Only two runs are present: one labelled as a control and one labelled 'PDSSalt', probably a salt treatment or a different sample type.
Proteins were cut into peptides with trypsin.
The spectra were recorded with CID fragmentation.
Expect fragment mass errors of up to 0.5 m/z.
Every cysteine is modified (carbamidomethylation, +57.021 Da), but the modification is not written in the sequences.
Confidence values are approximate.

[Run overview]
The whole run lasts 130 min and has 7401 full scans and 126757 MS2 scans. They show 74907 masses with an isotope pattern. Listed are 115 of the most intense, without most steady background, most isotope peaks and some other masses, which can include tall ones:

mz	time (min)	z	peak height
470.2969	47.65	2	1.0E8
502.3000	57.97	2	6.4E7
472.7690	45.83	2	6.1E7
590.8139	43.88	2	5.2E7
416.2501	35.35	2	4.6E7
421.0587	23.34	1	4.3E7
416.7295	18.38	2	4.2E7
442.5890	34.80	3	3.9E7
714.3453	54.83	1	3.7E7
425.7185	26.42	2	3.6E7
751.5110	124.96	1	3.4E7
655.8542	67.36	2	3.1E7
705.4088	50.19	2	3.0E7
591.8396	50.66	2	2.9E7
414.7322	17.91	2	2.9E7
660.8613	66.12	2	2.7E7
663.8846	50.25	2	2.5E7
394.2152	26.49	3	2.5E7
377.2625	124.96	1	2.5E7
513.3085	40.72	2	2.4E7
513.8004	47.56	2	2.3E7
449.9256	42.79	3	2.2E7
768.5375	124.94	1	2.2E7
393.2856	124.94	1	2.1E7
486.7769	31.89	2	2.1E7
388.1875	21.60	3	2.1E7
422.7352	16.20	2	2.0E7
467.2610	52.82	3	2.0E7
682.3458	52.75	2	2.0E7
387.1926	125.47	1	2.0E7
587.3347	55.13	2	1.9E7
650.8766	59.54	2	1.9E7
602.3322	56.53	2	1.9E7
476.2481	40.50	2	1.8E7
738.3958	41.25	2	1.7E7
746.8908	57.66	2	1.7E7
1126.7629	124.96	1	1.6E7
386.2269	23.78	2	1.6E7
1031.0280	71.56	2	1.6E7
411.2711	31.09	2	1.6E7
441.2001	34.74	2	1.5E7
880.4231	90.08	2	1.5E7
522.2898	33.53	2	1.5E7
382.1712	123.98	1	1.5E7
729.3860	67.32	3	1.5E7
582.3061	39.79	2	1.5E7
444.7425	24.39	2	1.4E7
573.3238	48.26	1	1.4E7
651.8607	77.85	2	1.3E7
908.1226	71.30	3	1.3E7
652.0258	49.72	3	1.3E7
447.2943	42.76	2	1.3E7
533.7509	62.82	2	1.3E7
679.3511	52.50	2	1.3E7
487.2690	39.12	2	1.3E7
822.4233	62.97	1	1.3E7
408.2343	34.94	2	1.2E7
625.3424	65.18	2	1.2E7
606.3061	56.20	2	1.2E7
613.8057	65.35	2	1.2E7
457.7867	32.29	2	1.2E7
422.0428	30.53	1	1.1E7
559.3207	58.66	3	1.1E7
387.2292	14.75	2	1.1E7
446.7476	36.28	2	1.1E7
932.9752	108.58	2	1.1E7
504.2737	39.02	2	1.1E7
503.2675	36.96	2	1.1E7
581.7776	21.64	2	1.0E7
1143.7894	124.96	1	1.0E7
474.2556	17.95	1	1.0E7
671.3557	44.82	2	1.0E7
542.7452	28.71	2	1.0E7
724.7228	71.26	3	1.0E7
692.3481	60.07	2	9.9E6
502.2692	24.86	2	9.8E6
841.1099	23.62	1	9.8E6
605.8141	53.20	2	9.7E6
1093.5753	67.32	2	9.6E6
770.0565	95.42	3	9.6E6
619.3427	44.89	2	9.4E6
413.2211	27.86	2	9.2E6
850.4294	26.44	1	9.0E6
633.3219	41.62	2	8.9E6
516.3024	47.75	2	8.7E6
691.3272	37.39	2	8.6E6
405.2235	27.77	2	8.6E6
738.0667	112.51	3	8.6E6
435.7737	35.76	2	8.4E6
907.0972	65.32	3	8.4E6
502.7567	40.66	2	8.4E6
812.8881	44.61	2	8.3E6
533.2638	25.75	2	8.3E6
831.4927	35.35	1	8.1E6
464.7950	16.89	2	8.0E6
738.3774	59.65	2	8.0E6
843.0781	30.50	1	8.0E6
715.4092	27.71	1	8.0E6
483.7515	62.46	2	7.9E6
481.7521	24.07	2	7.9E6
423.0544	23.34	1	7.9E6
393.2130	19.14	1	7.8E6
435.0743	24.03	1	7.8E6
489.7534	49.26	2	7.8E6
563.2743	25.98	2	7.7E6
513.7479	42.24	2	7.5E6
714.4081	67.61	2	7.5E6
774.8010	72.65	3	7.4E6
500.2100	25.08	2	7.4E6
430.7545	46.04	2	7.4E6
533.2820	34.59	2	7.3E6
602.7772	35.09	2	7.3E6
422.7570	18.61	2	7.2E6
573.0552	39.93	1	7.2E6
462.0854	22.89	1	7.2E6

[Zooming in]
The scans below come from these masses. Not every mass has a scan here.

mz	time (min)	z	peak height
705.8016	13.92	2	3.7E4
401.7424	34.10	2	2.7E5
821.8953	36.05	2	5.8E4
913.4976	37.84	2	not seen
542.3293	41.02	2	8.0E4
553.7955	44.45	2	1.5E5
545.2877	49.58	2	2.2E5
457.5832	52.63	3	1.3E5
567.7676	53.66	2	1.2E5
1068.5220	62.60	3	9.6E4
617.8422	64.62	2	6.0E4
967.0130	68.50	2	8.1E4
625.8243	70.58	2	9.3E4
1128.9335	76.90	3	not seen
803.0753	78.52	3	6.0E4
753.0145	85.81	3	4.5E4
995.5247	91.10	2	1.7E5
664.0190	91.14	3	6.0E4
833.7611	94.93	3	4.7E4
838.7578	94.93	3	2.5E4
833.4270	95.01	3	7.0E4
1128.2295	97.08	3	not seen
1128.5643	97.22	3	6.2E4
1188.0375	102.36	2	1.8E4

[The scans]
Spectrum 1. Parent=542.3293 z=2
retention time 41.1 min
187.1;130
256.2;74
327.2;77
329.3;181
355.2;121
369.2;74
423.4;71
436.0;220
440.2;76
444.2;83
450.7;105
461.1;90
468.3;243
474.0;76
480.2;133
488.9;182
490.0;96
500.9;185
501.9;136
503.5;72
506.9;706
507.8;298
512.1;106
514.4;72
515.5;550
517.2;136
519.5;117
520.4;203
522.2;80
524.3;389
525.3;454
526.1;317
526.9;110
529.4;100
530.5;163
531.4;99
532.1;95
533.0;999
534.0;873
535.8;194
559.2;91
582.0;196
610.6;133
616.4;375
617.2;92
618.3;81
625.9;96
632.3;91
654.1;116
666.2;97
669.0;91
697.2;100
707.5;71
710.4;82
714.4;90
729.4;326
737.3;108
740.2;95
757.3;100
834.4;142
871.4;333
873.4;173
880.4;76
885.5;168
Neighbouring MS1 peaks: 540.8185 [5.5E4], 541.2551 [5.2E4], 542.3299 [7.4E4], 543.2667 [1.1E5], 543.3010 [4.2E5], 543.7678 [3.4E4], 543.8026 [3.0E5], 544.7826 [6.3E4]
Ions assigned: 559.2 (y6); 616.4 (y7 +G); 729.4 (y8 +L); 885.5 (y10 +GV); 256.2 (b3 +VVG); 355.2 (b4 +V); 468.3 (b5 +L); 525.3 (b6 +G); 880.4 (b10); 187.1 (y2-NH3); 327.2 (a4); 440.2 (a5); 533.0 (precursor-H2O²⁺); 617.2 (y7 iso1)
Peptide call: VVGVLGGGQLGK
Confidence: 0.99
Other possibilities: nothing close

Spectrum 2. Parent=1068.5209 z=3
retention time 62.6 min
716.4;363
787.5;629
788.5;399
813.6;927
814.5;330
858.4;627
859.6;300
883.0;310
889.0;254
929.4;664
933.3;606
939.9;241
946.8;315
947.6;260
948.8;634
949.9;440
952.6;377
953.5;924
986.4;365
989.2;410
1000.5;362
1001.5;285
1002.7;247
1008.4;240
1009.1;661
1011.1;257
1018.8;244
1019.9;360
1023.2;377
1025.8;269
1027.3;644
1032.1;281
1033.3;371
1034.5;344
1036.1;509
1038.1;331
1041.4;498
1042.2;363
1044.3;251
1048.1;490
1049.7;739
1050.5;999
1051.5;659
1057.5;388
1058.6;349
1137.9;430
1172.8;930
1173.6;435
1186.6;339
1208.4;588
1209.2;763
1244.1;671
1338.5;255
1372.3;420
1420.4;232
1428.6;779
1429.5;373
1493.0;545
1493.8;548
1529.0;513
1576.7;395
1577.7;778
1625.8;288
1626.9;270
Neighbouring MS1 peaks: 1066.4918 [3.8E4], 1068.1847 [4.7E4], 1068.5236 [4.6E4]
Ions assigned: 716.4 (y6); 787.5 (y7 +A); 858.4 (y8 +A); 929.4 (y9 +A); 1000.5 (y10 +A); 1057.5 (y11 +G); 1186.6 (y12 +E); 1625.8 (y16); 813.6 (y16²⁺); 933.3 (y19²⁺ +PAA); 1576.7 (b15); 1008.4 (b19²⁺); 1172.8 (b23²⁺); 1428.6 (b28²⁺); 1493.0 (b29²⁺ +E); 1208.4 (b11 or b24²⁺); 788.5 (y7 iso1); 859.6 (y8 iso1); 1001.5 (y10 iso1); 1626.9 (y16 iso1)
Peptide call: RVNEFGFGGEDEPAAPQTLEGAAAAQQIEAK isolated at M+2
Confidence: 0.45
Other possibilities: RVN(deam)EFGFGGEDEPAAPQTLEGAAAAQQIEAK isolated at M+1 0.40
The 1 Da shift has two readings: isotope or deamidation.

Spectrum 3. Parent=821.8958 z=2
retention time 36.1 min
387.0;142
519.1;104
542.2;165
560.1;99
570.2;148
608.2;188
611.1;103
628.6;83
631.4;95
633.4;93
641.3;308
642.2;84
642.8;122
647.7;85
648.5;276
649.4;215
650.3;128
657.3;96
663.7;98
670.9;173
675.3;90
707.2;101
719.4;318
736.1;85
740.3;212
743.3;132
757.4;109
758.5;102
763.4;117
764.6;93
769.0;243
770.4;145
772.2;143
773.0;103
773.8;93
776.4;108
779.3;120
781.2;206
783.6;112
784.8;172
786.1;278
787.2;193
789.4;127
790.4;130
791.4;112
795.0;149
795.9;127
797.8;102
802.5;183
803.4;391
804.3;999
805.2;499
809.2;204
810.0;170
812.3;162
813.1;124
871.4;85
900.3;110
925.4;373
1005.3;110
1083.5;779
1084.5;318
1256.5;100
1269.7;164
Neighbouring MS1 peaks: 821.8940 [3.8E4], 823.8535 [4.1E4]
Ions assigned: 743.3 (y7); 871.4 (y9 +GA); 1083.5 (y11 +PD); 1269.7 (y13 +SV); 560.1 (b5); 657.3 (b6 +P); 772.2 (b7 +D); 900.3 (b9 +GA); 812.3 (b8-NH3); 542.2 (b5-H2O or y11²⁺); 1084.5 (y11 iso1)
Peptide call: NCVSVPDGAPAQVSNK
Confidence: 0.90
Other possibilities: nothing close

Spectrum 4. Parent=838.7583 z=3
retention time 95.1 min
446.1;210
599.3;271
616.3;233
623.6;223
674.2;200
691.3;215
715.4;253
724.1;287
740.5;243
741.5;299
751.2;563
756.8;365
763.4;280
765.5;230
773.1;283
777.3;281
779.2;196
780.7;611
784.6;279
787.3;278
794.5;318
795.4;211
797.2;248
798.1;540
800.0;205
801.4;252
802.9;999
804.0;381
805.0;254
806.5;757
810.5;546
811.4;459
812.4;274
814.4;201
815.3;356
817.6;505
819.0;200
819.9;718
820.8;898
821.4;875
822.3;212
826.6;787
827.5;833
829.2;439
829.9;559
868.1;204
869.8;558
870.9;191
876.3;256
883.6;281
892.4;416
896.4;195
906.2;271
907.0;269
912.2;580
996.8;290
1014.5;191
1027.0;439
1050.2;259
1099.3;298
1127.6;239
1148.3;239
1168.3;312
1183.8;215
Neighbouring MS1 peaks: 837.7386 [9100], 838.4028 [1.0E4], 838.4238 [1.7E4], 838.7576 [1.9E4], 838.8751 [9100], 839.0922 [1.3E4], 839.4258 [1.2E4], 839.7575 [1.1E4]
Ions assigned: 446.1 (y4); 616.3 (y6 +GL); 819.9 (y15²⁺); 912.2 (y17²⁺ +PS); 691.3 (b7); 715.4 (b14²⁺); 751.2 (b15²⁺ +A); 794.5 (b16²⁺ +S); 876.3 (b17²⁺ +Y); 1099.3 (b21²⁺); 674.2 (b7-NH3); 599.3 (y11²⁺ or y6-NH3); 763.4 (y7 or y14²⁺)
Peptide call: IFSGTANPSLAQEIASYM(ox)GLELGK isolated at M+1
Confidence: 0.85
Other possibilities: nothing close

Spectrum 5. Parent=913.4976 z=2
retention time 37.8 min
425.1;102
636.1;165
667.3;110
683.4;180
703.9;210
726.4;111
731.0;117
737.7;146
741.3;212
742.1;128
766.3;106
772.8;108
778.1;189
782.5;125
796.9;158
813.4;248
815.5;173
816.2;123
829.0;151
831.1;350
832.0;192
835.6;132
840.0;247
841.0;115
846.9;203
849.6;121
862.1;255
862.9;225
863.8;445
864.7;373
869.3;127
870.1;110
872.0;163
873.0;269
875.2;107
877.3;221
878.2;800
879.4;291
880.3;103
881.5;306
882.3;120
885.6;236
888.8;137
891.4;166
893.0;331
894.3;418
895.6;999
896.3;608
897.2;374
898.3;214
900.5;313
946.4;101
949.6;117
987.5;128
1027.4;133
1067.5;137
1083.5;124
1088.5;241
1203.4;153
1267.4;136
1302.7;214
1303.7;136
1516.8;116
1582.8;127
Ions assigned: 726.4 (y6); 813.4 (y7 +S); 900.5 (y8 +S); 987.5 (y9 +S); 1088.5 (y10 +T); 1203.4 (y11 +D); 1302.7 (y12 +V); 1516.8 (y14 +TI); 815.5 (y15²⁺ +I); 863.8 (y16²⁺ +P); 1582.8 (b15); 1303.7 (y12 iso1)
Peptide call: VPITIVDTSSSPEQKPK
Confidence: 0.99
Other possibilities: nothing close

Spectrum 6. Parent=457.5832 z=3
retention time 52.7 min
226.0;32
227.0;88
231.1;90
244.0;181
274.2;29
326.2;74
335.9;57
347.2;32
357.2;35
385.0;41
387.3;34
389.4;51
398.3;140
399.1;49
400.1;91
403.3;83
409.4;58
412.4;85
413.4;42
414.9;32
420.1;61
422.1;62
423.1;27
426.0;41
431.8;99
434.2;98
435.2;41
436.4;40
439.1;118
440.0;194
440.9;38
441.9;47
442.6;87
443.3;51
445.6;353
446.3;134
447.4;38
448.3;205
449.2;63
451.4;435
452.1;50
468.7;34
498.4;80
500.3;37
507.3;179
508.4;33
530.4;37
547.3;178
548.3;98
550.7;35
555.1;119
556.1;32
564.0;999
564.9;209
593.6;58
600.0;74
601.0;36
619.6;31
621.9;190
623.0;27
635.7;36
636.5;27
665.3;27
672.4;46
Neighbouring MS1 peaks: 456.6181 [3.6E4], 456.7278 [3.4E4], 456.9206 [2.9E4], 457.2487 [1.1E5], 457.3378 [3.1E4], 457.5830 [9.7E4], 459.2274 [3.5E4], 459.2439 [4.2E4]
Ions assigned: 347.2 (y3 +SIK); 434.2 (y4 +S); 547.3 (y5 +L); 442.6 (y8²⁺ +HSL); 507.3 (y9²⁺ +E); 564.0 (y10²⁺ +L); 244.0 (b2 +DQ); 357.2 (b3 +L); 412.4 (b7²⁺); 227.0 (b2-NH3); 403.3 (b7-H2O²⁺); 451.4 (precursor-H2O³⁺)
Peptide call: DQLEHSLLSSIK isolated at M+1
Confidence: 0.99
Other possibilities: nothing close

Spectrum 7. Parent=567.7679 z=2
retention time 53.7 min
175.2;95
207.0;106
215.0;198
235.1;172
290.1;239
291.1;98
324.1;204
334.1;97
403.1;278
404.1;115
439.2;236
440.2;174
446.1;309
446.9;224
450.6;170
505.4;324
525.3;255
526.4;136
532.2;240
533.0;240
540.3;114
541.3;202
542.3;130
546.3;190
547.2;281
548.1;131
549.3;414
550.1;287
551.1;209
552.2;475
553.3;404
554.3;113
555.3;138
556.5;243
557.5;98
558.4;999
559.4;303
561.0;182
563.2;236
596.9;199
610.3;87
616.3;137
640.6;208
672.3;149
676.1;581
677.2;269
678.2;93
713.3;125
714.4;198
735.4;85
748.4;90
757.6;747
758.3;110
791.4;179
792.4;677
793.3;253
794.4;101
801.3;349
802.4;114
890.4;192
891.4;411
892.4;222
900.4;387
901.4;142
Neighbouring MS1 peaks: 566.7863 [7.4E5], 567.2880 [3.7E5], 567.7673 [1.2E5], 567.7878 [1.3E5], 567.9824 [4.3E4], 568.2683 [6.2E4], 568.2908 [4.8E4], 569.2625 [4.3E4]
Ions assigned: 525.3 (y4); 672.3 (y5 +F); 801.3 (y6 +E); 900.4 (y7 +V); 235.1 (b2 +AY); 334.1 (b3 +V); 610.3 (b5 +EF); 757.6 (b6 +F); 207.0 (a2); 558.4 (precursor-H2O²⁺); 802.4 (y6 iso1); 901.4 (y7 iso1)
Peptide call: AYVEFFCAK
Confidence: 0.99
Other possibilities: nothing close

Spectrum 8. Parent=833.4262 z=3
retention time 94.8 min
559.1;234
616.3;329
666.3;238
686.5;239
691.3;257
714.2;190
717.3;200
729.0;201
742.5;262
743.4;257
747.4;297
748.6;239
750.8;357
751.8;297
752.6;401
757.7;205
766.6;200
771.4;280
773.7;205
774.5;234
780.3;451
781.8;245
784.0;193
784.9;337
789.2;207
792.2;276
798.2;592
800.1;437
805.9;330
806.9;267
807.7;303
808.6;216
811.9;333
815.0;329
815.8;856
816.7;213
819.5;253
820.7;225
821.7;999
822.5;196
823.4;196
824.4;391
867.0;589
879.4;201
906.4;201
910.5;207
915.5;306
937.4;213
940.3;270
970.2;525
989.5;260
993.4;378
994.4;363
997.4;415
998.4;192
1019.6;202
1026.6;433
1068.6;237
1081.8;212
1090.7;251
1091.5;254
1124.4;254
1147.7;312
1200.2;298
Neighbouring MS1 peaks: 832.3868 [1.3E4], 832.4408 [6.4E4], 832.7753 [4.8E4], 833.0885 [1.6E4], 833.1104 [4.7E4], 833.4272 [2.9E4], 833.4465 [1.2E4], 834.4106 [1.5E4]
Ions assigned: 616.3 (y6); 747.4 (y7 +M); 910.5 (y8 +Y); 997.4 (y9 +S); 1068.6 (y10 +A); 811.9 (y15²⁺); 691.3 (b7); 750.8 (b15²⁺); 970.2 (b19²⁺); 1026.6 (b20²⁺ +L); 1147.7 (b22²⁺ +EL); 867.0 (b17-H2O²⁺); 559.1 (y5 or b6-H2O); 998.4 (y9 iso1)
Peptide call: IFSGTANPSLAQEIASYMGLELGK isolated at M+1
Confidence: 0.90
Other possibilities: nothing close

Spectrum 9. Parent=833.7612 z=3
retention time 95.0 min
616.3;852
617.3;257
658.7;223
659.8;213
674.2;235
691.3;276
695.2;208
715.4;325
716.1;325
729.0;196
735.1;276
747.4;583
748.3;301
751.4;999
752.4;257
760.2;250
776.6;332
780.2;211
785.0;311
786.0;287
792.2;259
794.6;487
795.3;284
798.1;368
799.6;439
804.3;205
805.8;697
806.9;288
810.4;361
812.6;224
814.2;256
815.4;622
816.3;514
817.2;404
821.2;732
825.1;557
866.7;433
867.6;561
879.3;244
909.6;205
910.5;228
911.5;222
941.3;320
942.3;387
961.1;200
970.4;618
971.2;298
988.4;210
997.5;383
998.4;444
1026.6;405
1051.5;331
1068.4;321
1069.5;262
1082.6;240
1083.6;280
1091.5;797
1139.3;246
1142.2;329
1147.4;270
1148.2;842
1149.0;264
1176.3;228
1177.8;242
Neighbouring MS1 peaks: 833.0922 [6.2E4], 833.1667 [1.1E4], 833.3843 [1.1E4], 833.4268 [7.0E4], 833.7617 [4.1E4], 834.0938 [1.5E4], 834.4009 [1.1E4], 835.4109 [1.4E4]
Ions assigned: 616.3 (y6); 747.4 (y7 +M); 910.5 (y8 +Y); 997.5 (y9 +S); 1068.4 (y10 +A); 691.3 (b7); 988.4 (b10 +PSL); 715.4 (b14²⁺); 751.4 (b15²⁺ +A); 794.6 (b16²⁺ +S); 941.3 (b18²⁺ +YM); 1026.6 (b20²⁺ +GL); 1091.5 (b21²⁺ +E); 1176.3 (b23²⁺ +LG); 961.1 (y18²⁺ or b19-H2O²⁺); 970.4 (b19²⁺ or b10-H2O); 617.3 (y6 iso1); 748.3 (y7 iso1); 1069.5 (y10 iso1)
Peptide call: IFSGTANPSLAQEIASYMGLELGK isolated at M+2
Confidence: 0.90
Other possibilities: nothing close

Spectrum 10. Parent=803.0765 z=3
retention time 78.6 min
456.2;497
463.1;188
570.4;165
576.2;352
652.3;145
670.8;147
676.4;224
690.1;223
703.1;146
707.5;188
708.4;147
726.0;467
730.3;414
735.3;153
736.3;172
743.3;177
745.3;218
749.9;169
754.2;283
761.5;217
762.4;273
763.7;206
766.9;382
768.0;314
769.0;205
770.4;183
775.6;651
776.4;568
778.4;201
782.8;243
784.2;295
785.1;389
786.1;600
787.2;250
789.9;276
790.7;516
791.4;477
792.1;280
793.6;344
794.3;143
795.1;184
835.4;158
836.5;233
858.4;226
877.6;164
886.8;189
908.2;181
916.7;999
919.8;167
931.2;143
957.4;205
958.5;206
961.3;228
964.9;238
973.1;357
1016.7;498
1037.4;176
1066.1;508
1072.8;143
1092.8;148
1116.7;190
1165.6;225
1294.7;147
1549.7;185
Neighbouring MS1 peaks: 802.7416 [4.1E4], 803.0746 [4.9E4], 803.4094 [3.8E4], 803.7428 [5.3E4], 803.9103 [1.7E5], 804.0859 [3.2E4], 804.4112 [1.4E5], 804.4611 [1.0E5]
Ions assigned: 456.2 (y4); 570.4 (y5 +N); 730.3 (y6 +C); 858.4 (y7 +Q); 957.4 (y8 +V); 736.3 (y13²⁺); 786.1 (y14²⁺ +T); 916.7 (y16²⁺ +PY); 973.1 (y17²⁺ +I); 1066.1 (y18²⁺ +W); 463.1 (b3 +YLW); 576.2 (b4 +I); 836.5 (b6 +PY); 676.4 (b11²⁺); 726.0 (b12²⁺ +V); 1549.7 (b13 +V); 775.6 (b13²⁺); 919.8 (b15²⁺ +QC)
Peptide call: YLWIPYTDTVVVVQCNPPSR
Confidence: 0.99
Other possibilities: nothing close

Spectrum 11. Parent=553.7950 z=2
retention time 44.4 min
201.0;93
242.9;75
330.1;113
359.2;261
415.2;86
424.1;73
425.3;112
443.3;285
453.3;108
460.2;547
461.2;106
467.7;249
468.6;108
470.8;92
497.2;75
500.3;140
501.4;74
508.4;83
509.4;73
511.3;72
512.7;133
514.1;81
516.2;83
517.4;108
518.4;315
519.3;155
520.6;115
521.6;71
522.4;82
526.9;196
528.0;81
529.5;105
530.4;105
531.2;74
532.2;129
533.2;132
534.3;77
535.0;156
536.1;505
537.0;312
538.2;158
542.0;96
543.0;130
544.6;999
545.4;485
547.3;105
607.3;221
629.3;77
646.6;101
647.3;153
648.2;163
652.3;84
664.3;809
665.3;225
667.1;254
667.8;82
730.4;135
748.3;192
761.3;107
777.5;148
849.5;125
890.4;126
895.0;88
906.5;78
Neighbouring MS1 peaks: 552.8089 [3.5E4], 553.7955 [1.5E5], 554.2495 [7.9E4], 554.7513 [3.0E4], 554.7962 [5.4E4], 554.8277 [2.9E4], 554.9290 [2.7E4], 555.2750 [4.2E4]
Ions assigned: 359.2 (y3 +PSR); 460.2 (y4 +T); 607.3 (y5 +F); 664.3 (y6 +G); 777.5 (y7 +L); 906.5 (y8 +E); 497.2 (y9²⁺ +S); 201.0 (b2 +LS); 330.1 (b3 +E); 443.3 (b4 +L); 500.3 (b5 +G); 647.3 (b6 +F); 748.3 (b7 +T); 425.3 (b4-H2O); 629.3 (b6-H2O); 730.4 (b7-H2O); 415.2 (a4); 544.6 (precursor-H2O²⁺); 461.2 (y4 iso1); 665.3 (y6 iso1)
Peptide call: LSELGFTPSR
Confidence: 0.99
Other possibilities: nothing close

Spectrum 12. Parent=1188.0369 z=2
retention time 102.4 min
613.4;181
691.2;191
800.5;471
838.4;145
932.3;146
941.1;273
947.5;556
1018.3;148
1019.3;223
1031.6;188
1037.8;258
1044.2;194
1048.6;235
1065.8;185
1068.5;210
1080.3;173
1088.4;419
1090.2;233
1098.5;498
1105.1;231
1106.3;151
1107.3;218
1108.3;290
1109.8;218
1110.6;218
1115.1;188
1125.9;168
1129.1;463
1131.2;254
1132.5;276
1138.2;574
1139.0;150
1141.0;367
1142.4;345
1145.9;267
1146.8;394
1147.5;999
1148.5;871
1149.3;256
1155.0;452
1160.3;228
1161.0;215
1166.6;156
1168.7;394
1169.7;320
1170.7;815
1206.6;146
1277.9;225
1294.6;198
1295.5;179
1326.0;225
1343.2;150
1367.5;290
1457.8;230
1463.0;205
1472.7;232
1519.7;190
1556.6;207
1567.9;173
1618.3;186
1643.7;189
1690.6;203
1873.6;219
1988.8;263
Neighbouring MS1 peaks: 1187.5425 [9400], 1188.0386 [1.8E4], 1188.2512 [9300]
Ions assigned: 800.5 (y7); 947.5 (y8 +F); 1147.5 (y10 +EA); 1294.6 (y11 +F); 1080.3 (b9); 1556.6 (b13-H2O); 1148.5 (y10 iso1); 1295.5 (y11 iso1)
Peptide call: TAYSYFFEAFEAFNALDDPR isolated at M+1
Confidence: 0.75
Other possibilities: nothing close

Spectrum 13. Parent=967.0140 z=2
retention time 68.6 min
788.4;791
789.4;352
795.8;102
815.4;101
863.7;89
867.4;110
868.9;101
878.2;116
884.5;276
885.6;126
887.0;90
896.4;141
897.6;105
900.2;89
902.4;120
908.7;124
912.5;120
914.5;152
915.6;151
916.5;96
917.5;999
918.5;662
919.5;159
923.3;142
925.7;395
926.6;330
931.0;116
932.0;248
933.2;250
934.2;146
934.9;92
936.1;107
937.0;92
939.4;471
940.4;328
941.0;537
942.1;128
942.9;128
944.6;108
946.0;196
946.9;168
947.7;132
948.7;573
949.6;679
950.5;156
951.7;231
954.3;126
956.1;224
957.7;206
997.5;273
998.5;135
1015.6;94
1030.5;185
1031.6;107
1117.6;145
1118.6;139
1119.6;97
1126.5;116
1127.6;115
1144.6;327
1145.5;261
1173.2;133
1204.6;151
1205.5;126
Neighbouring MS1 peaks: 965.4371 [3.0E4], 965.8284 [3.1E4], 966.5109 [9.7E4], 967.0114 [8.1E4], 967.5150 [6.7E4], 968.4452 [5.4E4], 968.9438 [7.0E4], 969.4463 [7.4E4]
Ions assigned: 788.4 (y10); 1117.6 (y14); 1204.6 (y15 +S); 815.4 (b9); 1144.6 (b13); 902.4 (y12 or b10); 1030.5 (y13 or b11); 957.7 (precursor-H2O²⁺); 789.4 (y10 iso1); 1145.5 (b13 iso1); 1205.5 (y15 iso1)
Peptide call: ALGLKSSASSKGGSPGSGGAGAK isolated at M+1
Confidence: 0.50
Other possibilities: nothing close

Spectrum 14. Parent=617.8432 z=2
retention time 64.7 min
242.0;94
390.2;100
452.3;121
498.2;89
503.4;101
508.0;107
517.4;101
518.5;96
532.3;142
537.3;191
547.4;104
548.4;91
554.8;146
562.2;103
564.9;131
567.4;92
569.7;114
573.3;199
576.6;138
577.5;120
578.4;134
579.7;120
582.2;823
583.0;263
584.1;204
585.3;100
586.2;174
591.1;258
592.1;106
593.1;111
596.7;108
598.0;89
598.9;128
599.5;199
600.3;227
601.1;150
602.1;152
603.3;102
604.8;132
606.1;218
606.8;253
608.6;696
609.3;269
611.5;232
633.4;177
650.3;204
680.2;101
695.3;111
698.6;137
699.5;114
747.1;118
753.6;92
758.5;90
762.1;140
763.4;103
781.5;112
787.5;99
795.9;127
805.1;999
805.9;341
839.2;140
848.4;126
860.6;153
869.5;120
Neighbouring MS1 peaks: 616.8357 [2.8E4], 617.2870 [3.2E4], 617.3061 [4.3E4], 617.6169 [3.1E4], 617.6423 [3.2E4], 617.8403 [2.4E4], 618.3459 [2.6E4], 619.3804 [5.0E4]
Ions assigned: 390.2 (y4); 537.3 (y5 +F); 650.3 (y6 +I); 763.4 (y7 +I); 567.4 (b6-H2O); 608.6 (precursor-H2O²⁺)
Peptide call: EAIASIIFASGR
Confidence: 0.90
Other possibilities: nothing close

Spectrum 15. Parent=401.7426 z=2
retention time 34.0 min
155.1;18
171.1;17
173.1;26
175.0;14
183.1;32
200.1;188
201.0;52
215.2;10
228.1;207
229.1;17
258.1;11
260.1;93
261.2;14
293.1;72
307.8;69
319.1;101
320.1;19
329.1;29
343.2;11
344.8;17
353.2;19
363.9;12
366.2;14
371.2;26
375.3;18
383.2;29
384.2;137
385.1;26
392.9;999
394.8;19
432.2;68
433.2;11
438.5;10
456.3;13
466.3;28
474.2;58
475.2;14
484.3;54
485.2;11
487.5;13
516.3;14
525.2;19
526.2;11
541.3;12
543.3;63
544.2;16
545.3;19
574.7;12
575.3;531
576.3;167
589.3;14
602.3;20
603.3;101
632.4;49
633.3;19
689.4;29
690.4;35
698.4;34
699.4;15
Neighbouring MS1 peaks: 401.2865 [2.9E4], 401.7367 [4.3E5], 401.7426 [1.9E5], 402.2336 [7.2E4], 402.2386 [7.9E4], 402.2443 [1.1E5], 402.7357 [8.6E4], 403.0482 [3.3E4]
Ions assigned: 319.1 (y3 +GSR); 432.2 (y4 +L); 632.4 (y6 +SL); 689.4 (y7 +G); 371.2 (b4); 484.3 (b5 +L); 466.3 (b5-H2O); 392.9 (precursor-H2O²⁺); 433.2 (y4 iso1); 485.2 (b5 iso1); 633.3 (y6 iso1)
Peptide call: LGSLLGSR
Confidence: 0.95
Other possibilities: nothing close

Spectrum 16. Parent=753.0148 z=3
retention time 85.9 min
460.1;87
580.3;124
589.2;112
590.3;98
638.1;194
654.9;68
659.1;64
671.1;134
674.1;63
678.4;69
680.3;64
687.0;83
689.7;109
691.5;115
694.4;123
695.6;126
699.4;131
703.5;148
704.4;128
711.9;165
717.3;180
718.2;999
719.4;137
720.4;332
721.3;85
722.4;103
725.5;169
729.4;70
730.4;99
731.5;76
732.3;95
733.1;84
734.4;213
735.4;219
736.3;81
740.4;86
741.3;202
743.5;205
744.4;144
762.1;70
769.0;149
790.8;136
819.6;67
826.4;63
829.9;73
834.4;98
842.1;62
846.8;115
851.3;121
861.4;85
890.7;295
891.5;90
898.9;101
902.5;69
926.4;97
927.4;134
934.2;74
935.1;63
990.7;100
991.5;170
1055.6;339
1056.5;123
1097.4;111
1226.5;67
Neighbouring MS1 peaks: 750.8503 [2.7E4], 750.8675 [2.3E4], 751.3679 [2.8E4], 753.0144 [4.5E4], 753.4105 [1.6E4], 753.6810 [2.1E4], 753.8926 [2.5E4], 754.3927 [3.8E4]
Ions assigned: 460.1 (y4); 589.2 (y5 +E); 720.4 (y6 +M); 851.3 (y7 +M); 1097.4 (y9 +DM); 1226.5 (y10 +E); 729.4 (b7); 580.3 (b11²⁺); 638.1 (b12²⁺ +D); 703.5 (b13²⁺ +M); 769.0 (b14²⁺ +M); 898.9 (b16²⁺ +ME); 1055.6 (b19²⁺ +ALE); 834.4 (b15²⁺ or y7-NH3); 721.3 (y6 iso1)
Peptide call: KSGLIDDMGIEDMMMEALEK isolated at M+1
Confidence: 0.99
Other possibilities: nothing close

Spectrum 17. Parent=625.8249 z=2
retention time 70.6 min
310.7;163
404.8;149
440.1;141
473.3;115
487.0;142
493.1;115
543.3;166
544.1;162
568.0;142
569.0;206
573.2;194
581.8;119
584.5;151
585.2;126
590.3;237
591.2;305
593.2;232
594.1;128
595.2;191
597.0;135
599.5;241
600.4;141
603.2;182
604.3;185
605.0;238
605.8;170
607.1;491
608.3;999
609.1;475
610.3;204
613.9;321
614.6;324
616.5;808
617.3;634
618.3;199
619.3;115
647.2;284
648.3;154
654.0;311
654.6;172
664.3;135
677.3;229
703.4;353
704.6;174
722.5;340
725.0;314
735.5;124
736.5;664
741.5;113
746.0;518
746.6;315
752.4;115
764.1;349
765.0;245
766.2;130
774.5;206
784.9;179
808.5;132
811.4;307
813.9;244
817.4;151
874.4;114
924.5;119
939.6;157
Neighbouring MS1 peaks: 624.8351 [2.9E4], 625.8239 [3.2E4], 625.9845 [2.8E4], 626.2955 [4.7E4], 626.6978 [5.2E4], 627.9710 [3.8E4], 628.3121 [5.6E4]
Ions assigned: 593.2 (y5); 664.3 (y6 +A); 811.4 (y7 +F); 924.5 (y8 +I); 440.1 (b4); 616.5 (precursor-H2O²⁺)
Peptide call: NPDIFALDFAK
Confidence: 0.50
Other possibilities: nothing close

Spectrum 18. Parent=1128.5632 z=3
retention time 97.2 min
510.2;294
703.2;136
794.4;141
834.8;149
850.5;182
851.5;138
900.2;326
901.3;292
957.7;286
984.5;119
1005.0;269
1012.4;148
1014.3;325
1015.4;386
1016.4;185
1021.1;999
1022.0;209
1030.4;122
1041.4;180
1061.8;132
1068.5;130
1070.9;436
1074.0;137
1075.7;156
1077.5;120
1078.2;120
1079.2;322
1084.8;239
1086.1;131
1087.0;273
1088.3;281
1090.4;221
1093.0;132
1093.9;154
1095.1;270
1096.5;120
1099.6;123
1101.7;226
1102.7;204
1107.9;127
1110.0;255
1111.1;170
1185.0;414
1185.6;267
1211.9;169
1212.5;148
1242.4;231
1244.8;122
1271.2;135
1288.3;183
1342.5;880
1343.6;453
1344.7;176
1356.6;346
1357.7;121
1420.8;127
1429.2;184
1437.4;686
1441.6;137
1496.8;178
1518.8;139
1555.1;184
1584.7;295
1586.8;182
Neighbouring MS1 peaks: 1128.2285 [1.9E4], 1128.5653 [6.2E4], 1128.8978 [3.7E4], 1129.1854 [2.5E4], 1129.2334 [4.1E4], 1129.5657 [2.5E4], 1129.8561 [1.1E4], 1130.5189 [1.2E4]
Ions assigned: 510.2 (y4); 1015.4 (y9); 1242.4 (y11 +NL); 1356.6 (y12 +N); 1584.7 (y14 +DI); 1021.1 (y18²⁺); 1087.0 (y19²⁺ +M); 1342.5 (b11); 1586.8 (b13 +PF); 850.5 (b14²⁺ +L); 900.2 (b15²⁺ +V); 957.7 (b16²⁺ +D); 1014.3 (b17²⁺ +I); 1070.9 (b18²⁺ +N); 1185.0 (b20²⁺ +NL); 1437.4 (b25²⁺); 1518.8 (b26²⁺ +Y); 1005.0 (b17-H2O²⁺); 1016.4 (y9 iso1); 1343.6 (b11 iso1); 1357.7 (y12 iso1)
Peptide call: LYIVDQHDNLMPFLVDINNLDGSFVYATR isolated at M+1
Confidence: 0.95
Other possibilities: nothing close

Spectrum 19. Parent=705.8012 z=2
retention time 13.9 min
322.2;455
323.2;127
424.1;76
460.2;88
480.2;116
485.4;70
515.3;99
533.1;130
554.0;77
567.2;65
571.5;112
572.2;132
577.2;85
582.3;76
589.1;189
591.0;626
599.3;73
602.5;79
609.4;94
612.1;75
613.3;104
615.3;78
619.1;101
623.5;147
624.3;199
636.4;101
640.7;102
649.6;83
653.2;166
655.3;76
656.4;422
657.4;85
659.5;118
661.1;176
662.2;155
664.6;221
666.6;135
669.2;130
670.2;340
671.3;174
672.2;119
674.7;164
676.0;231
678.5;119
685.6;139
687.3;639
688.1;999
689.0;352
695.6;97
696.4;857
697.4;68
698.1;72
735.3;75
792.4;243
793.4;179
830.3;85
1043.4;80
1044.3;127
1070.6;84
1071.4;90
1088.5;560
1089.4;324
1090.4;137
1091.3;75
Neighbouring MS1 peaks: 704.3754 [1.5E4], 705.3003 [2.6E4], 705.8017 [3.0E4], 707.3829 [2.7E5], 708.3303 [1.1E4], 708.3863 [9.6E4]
Ions assigned: 322.2 (y2 +FR); 735.3 (y7); 792.4 (y8 +G); 1043.4 (y11 +GGH); 591.0 (y12²⁺ +H); 424.1 (b5); 1088.5 (b13); 696.4 (precursor-H2O²⁺); 1089.4 (b13 iso1)
Peptide call: GGDHGGHGPSGGDFR isolated at M+1
Confidence: 0.60
Other possibilities: nothing close

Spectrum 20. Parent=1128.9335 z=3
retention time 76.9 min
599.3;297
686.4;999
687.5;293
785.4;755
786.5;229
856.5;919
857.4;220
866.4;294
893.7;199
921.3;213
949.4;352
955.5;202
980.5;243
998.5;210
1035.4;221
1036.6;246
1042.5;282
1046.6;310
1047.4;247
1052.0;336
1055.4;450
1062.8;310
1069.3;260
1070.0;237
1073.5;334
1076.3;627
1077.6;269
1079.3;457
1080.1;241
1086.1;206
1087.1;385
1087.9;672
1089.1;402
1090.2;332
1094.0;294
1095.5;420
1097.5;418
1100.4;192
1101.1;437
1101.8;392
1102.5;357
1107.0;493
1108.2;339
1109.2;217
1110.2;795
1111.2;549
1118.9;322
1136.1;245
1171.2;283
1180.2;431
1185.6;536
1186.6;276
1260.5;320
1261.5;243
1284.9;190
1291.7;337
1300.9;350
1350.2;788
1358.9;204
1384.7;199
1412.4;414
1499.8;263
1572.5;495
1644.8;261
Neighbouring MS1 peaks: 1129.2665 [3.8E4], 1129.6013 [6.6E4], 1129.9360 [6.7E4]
Ions assigned: 599.3 (y5); 686.4 (y6 +S); 785.4 (y7 +V); 856.5 (y8 +A); 955.5 (y9 +V); 1185.6 (y11 +ET); 1284.9 (y12 +V); 1499.8 (y14 +TN); 949.4 (y18²⁺); 1260.5 (y24²⁺); 1572.5 (y30²⁺); 866.4 (b8); 1100.4 (b21²⁺); 1300.9 (b25²⁺); 1350.2 (b26²⁺ +V); 1384.7 (b27-H2O²⁺); 1042.5 (b20-NH3²⁺ or b20-H2O²⁺); 687.5 (y6 iso1); 786.5 (y7 iso1); 857.4 (y8 iso1); 1186.6 (y11 iso1)
Peptide call: LKPPFPAN(deam)AGLYGCPTTVTNVETVAVSPTILR
Confidence: 0.75
Other possibilities: nothing close

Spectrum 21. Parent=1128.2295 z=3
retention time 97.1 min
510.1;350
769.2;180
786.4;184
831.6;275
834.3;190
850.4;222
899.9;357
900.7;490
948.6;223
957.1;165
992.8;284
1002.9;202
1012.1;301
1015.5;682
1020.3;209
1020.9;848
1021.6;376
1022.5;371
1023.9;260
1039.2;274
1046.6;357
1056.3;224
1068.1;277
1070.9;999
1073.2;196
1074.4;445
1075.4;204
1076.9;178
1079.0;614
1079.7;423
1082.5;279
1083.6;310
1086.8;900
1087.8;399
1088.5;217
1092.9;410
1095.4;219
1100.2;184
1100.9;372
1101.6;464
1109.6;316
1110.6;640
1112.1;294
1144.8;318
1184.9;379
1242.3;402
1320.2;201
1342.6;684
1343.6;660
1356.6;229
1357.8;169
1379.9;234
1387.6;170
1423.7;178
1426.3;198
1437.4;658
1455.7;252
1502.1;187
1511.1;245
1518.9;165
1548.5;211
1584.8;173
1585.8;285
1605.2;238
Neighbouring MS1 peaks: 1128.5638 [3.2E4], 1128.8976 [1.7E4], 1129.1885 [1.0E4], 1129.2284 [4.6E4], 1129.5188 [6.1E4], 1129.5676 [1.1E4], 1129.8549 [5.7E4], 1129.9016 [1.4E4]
Ions assigned: 510.1 (y4); 1015.5 (y9); 1356.6 (y12 +NNL); 1584.8 (y14 +DI); 1020.9 (y18²⁺); 1086.8 (y19²⁺ +M); 1342.6 (b11); 850.4 (b14²⁺ +PFL); 899.9 (b15²⁺ +V); 1070.9 (b18²⁺ +DIN); 1184.9 (b20²⁺ +NL); 1387.6 (b24²⁺); 1437.4 (b25²⁺ +V); 1518.9 (b26²⁺ +Y); 1605.2 (b28²⁺ +AT); 948.6 (b16-H2O²⁺); 1242.3 (b21²⁺ or y11); 1343.6 (b11 iso1); 1357.8 (y12 iso1)
Peptide call: LYIVDQHDNLMPFLVDINNLDGSFVYATR
Confidence: 0.90
Other possibilities: nothing close

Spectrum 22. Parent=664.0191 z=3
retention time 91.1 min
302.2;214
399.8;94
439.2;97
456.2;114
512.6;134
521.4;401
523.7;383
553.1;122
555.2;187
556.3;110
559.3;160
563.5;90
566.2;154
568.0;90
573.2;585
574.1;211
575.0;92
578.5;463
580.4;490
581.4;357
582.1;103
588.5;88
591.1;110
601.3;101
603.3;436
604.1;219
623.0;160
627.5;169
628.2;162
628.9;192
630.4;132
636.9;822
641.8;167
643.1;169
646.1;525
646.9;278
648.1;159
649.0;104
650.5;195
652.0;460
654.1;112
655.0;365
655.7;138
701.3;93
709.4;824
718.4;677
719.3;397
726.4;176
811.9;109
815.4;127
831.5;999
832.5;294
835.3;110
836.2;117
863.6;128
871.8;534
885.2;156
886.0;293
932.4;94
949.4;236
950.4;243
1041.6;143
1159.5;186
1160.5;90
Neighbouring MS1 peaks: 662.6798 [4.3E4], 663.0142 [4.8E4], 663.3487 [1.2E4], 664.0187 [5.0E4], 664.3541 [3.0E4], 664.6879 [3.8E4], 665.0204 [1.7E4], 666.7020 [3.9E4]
Ions assigned: 603.3 (y5); 302.2 (y5²⁺); 718.4 (y6 +D); 831.5 (y7 +I); 1041.6 (y9 +PL); 521.4 (y9²⁺); 578.5 (y10²⁺ +N); 652.0 (y11²⁺ +F); 709.4 (y12²⁺ +D); 871.8 (y15²⁺ +PNI); 573.2 (b5); 835.3 (b7 +DF); 949.4 (b8 +N); 523.7 (b9²⁺ +P); 1159.5 (b10 +L); 580.4 (b10²⁺); 636.9 (b11²⁺ +I); 701.3 (y6-NH3); 574.1 (b5 iso1); 719.3 (y6 iso1); 832.5 (y7 iso1); 1160.5 (b10 iso1)
Peptide call: FTPNIDFNPLIDPLFAR
Confidence: 0.99
Other possibilities: nothing close

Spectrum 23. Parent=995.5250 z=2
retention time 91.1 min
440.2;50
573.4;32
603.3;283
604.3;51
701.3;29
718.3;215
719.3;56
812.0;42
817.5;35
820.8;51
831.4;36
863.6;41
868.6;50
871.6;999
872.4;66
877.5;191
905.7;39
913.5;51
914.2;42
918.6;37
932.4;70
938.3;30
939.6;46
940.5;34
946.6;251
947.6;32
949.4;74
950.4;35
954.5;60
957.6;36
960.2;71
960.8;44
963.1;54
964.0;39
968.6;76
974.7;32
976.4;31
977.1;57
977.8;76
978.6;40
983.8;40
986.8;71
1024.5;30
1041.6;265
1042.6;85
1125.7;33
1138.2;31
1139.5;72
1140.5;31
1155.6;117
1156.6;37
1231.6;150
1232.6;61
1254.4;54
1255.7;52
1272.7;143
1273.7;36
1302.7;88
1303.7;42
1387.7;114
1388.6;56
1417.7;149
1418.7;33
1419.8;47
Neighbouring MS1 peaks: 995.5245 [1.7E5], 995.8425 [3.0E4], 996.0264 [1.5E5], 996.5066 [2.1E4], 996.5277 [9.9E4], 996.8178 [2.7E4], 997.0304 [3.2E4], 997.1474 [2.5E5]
Same neutral mass as scan 22, at another charge and at about the same time. Shared peaks include that scan's b5, b8, y5, y6, y7, y9 and y15²⁺.
Ions assigned: 603.3 (y5); 718.3 (y6 +D); 831.4 (y7 +I); 1041.6 (y9 +PL); 1155.6 (y10 +N); 1302.7 (y11 +F); 1417.7 (y12 +D); 871.6 (y15²⁺ +PNI); 573.4 (b5); 949.4 (b8 +DFN); 1272.7 (b11 +PLI); 1387.7 (b12 +D); 701.3 (y6-NH3); 1024.5 (y9-NH3); 817.5 (b7-H2O); 932.4 (b8-NH3); 604.3 (y5 iso1); 719.3 (y6 iso1); 950.4 (b8 iso1); 1042.6 (y9 iso1); 1156.6 (y10 iso1); 1273.7 (b11 iso1); 1303.7 (y11 iso1); 1388.6 (b12 iso1); 1418.7 (y12 iso1)
Peptide call: FTPNIDFNPLIDPLFAR
Confidence: 0.99
Other possibilities: nothing close

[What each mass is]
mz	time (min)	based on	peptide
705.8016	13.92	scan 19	GGDHGGHGPSGGDFR isolated at M+1 (uncertain)
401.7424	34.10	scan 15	LGSLLGSR
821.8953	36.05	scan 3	NCVSVPDGAPAQVSNK
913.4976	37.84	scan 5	VPITIVDTSSSPEQKPK
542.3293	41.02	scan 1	VVGVLGGGQLGK
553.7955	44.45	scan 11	LSELGFTPSR
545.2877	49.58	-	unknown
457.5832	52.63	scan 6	DQLEHSLLSSIK isolated at M+1
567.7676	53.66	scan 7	AYVEFFCAK
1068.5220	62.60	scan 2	RVNEFGFGGEDEPAAPQTLEGAAAAQQIEAK isolated at M+2 (uncertain)
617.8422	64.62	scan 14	EAIASIIFASGR
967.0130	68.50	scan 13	ALGLKSSASSKGGSPGSGGAGAK isolated at M+1 (only a guess)
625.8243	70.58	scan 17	NPDIFALDFAK (only a guess)
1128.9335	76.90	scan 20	LKPPFPAN(deam)AGLYGCPTTVTNVETVAVSPTILR (uncertain)
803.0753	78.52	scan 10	YLWIPYTDTVVVVQCNPPSR
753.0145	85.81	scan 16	KSGLIDDMGIEDMMMEALEK isolated at M+1
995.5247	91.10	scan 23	FTPNIDFNPLIDPLFAR
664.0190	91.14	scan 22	FTPNIDFNPLIDPLFAR
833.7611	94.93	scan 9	IFSGTANPSLAQEIASYMGLELGK isolated at M+2
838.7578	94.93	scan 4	IFSGTANPSLAQEIASYM(ox)GLELGK isolated at M+1
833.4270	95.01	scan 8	IFSGTANPSLAQEIASYMGLELGK isolated at M+1
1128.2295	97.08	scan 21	LYIVDQHDNLMPFLVDINNLDGSFVYATR
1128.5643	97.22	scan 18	LYIVDQHDNLMPFLVDINNLDGSFVYATR isolated at M+1
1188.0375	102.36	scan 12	TAYSYFFEAFEAFNALDDPR isolated at M+1 (uncertain)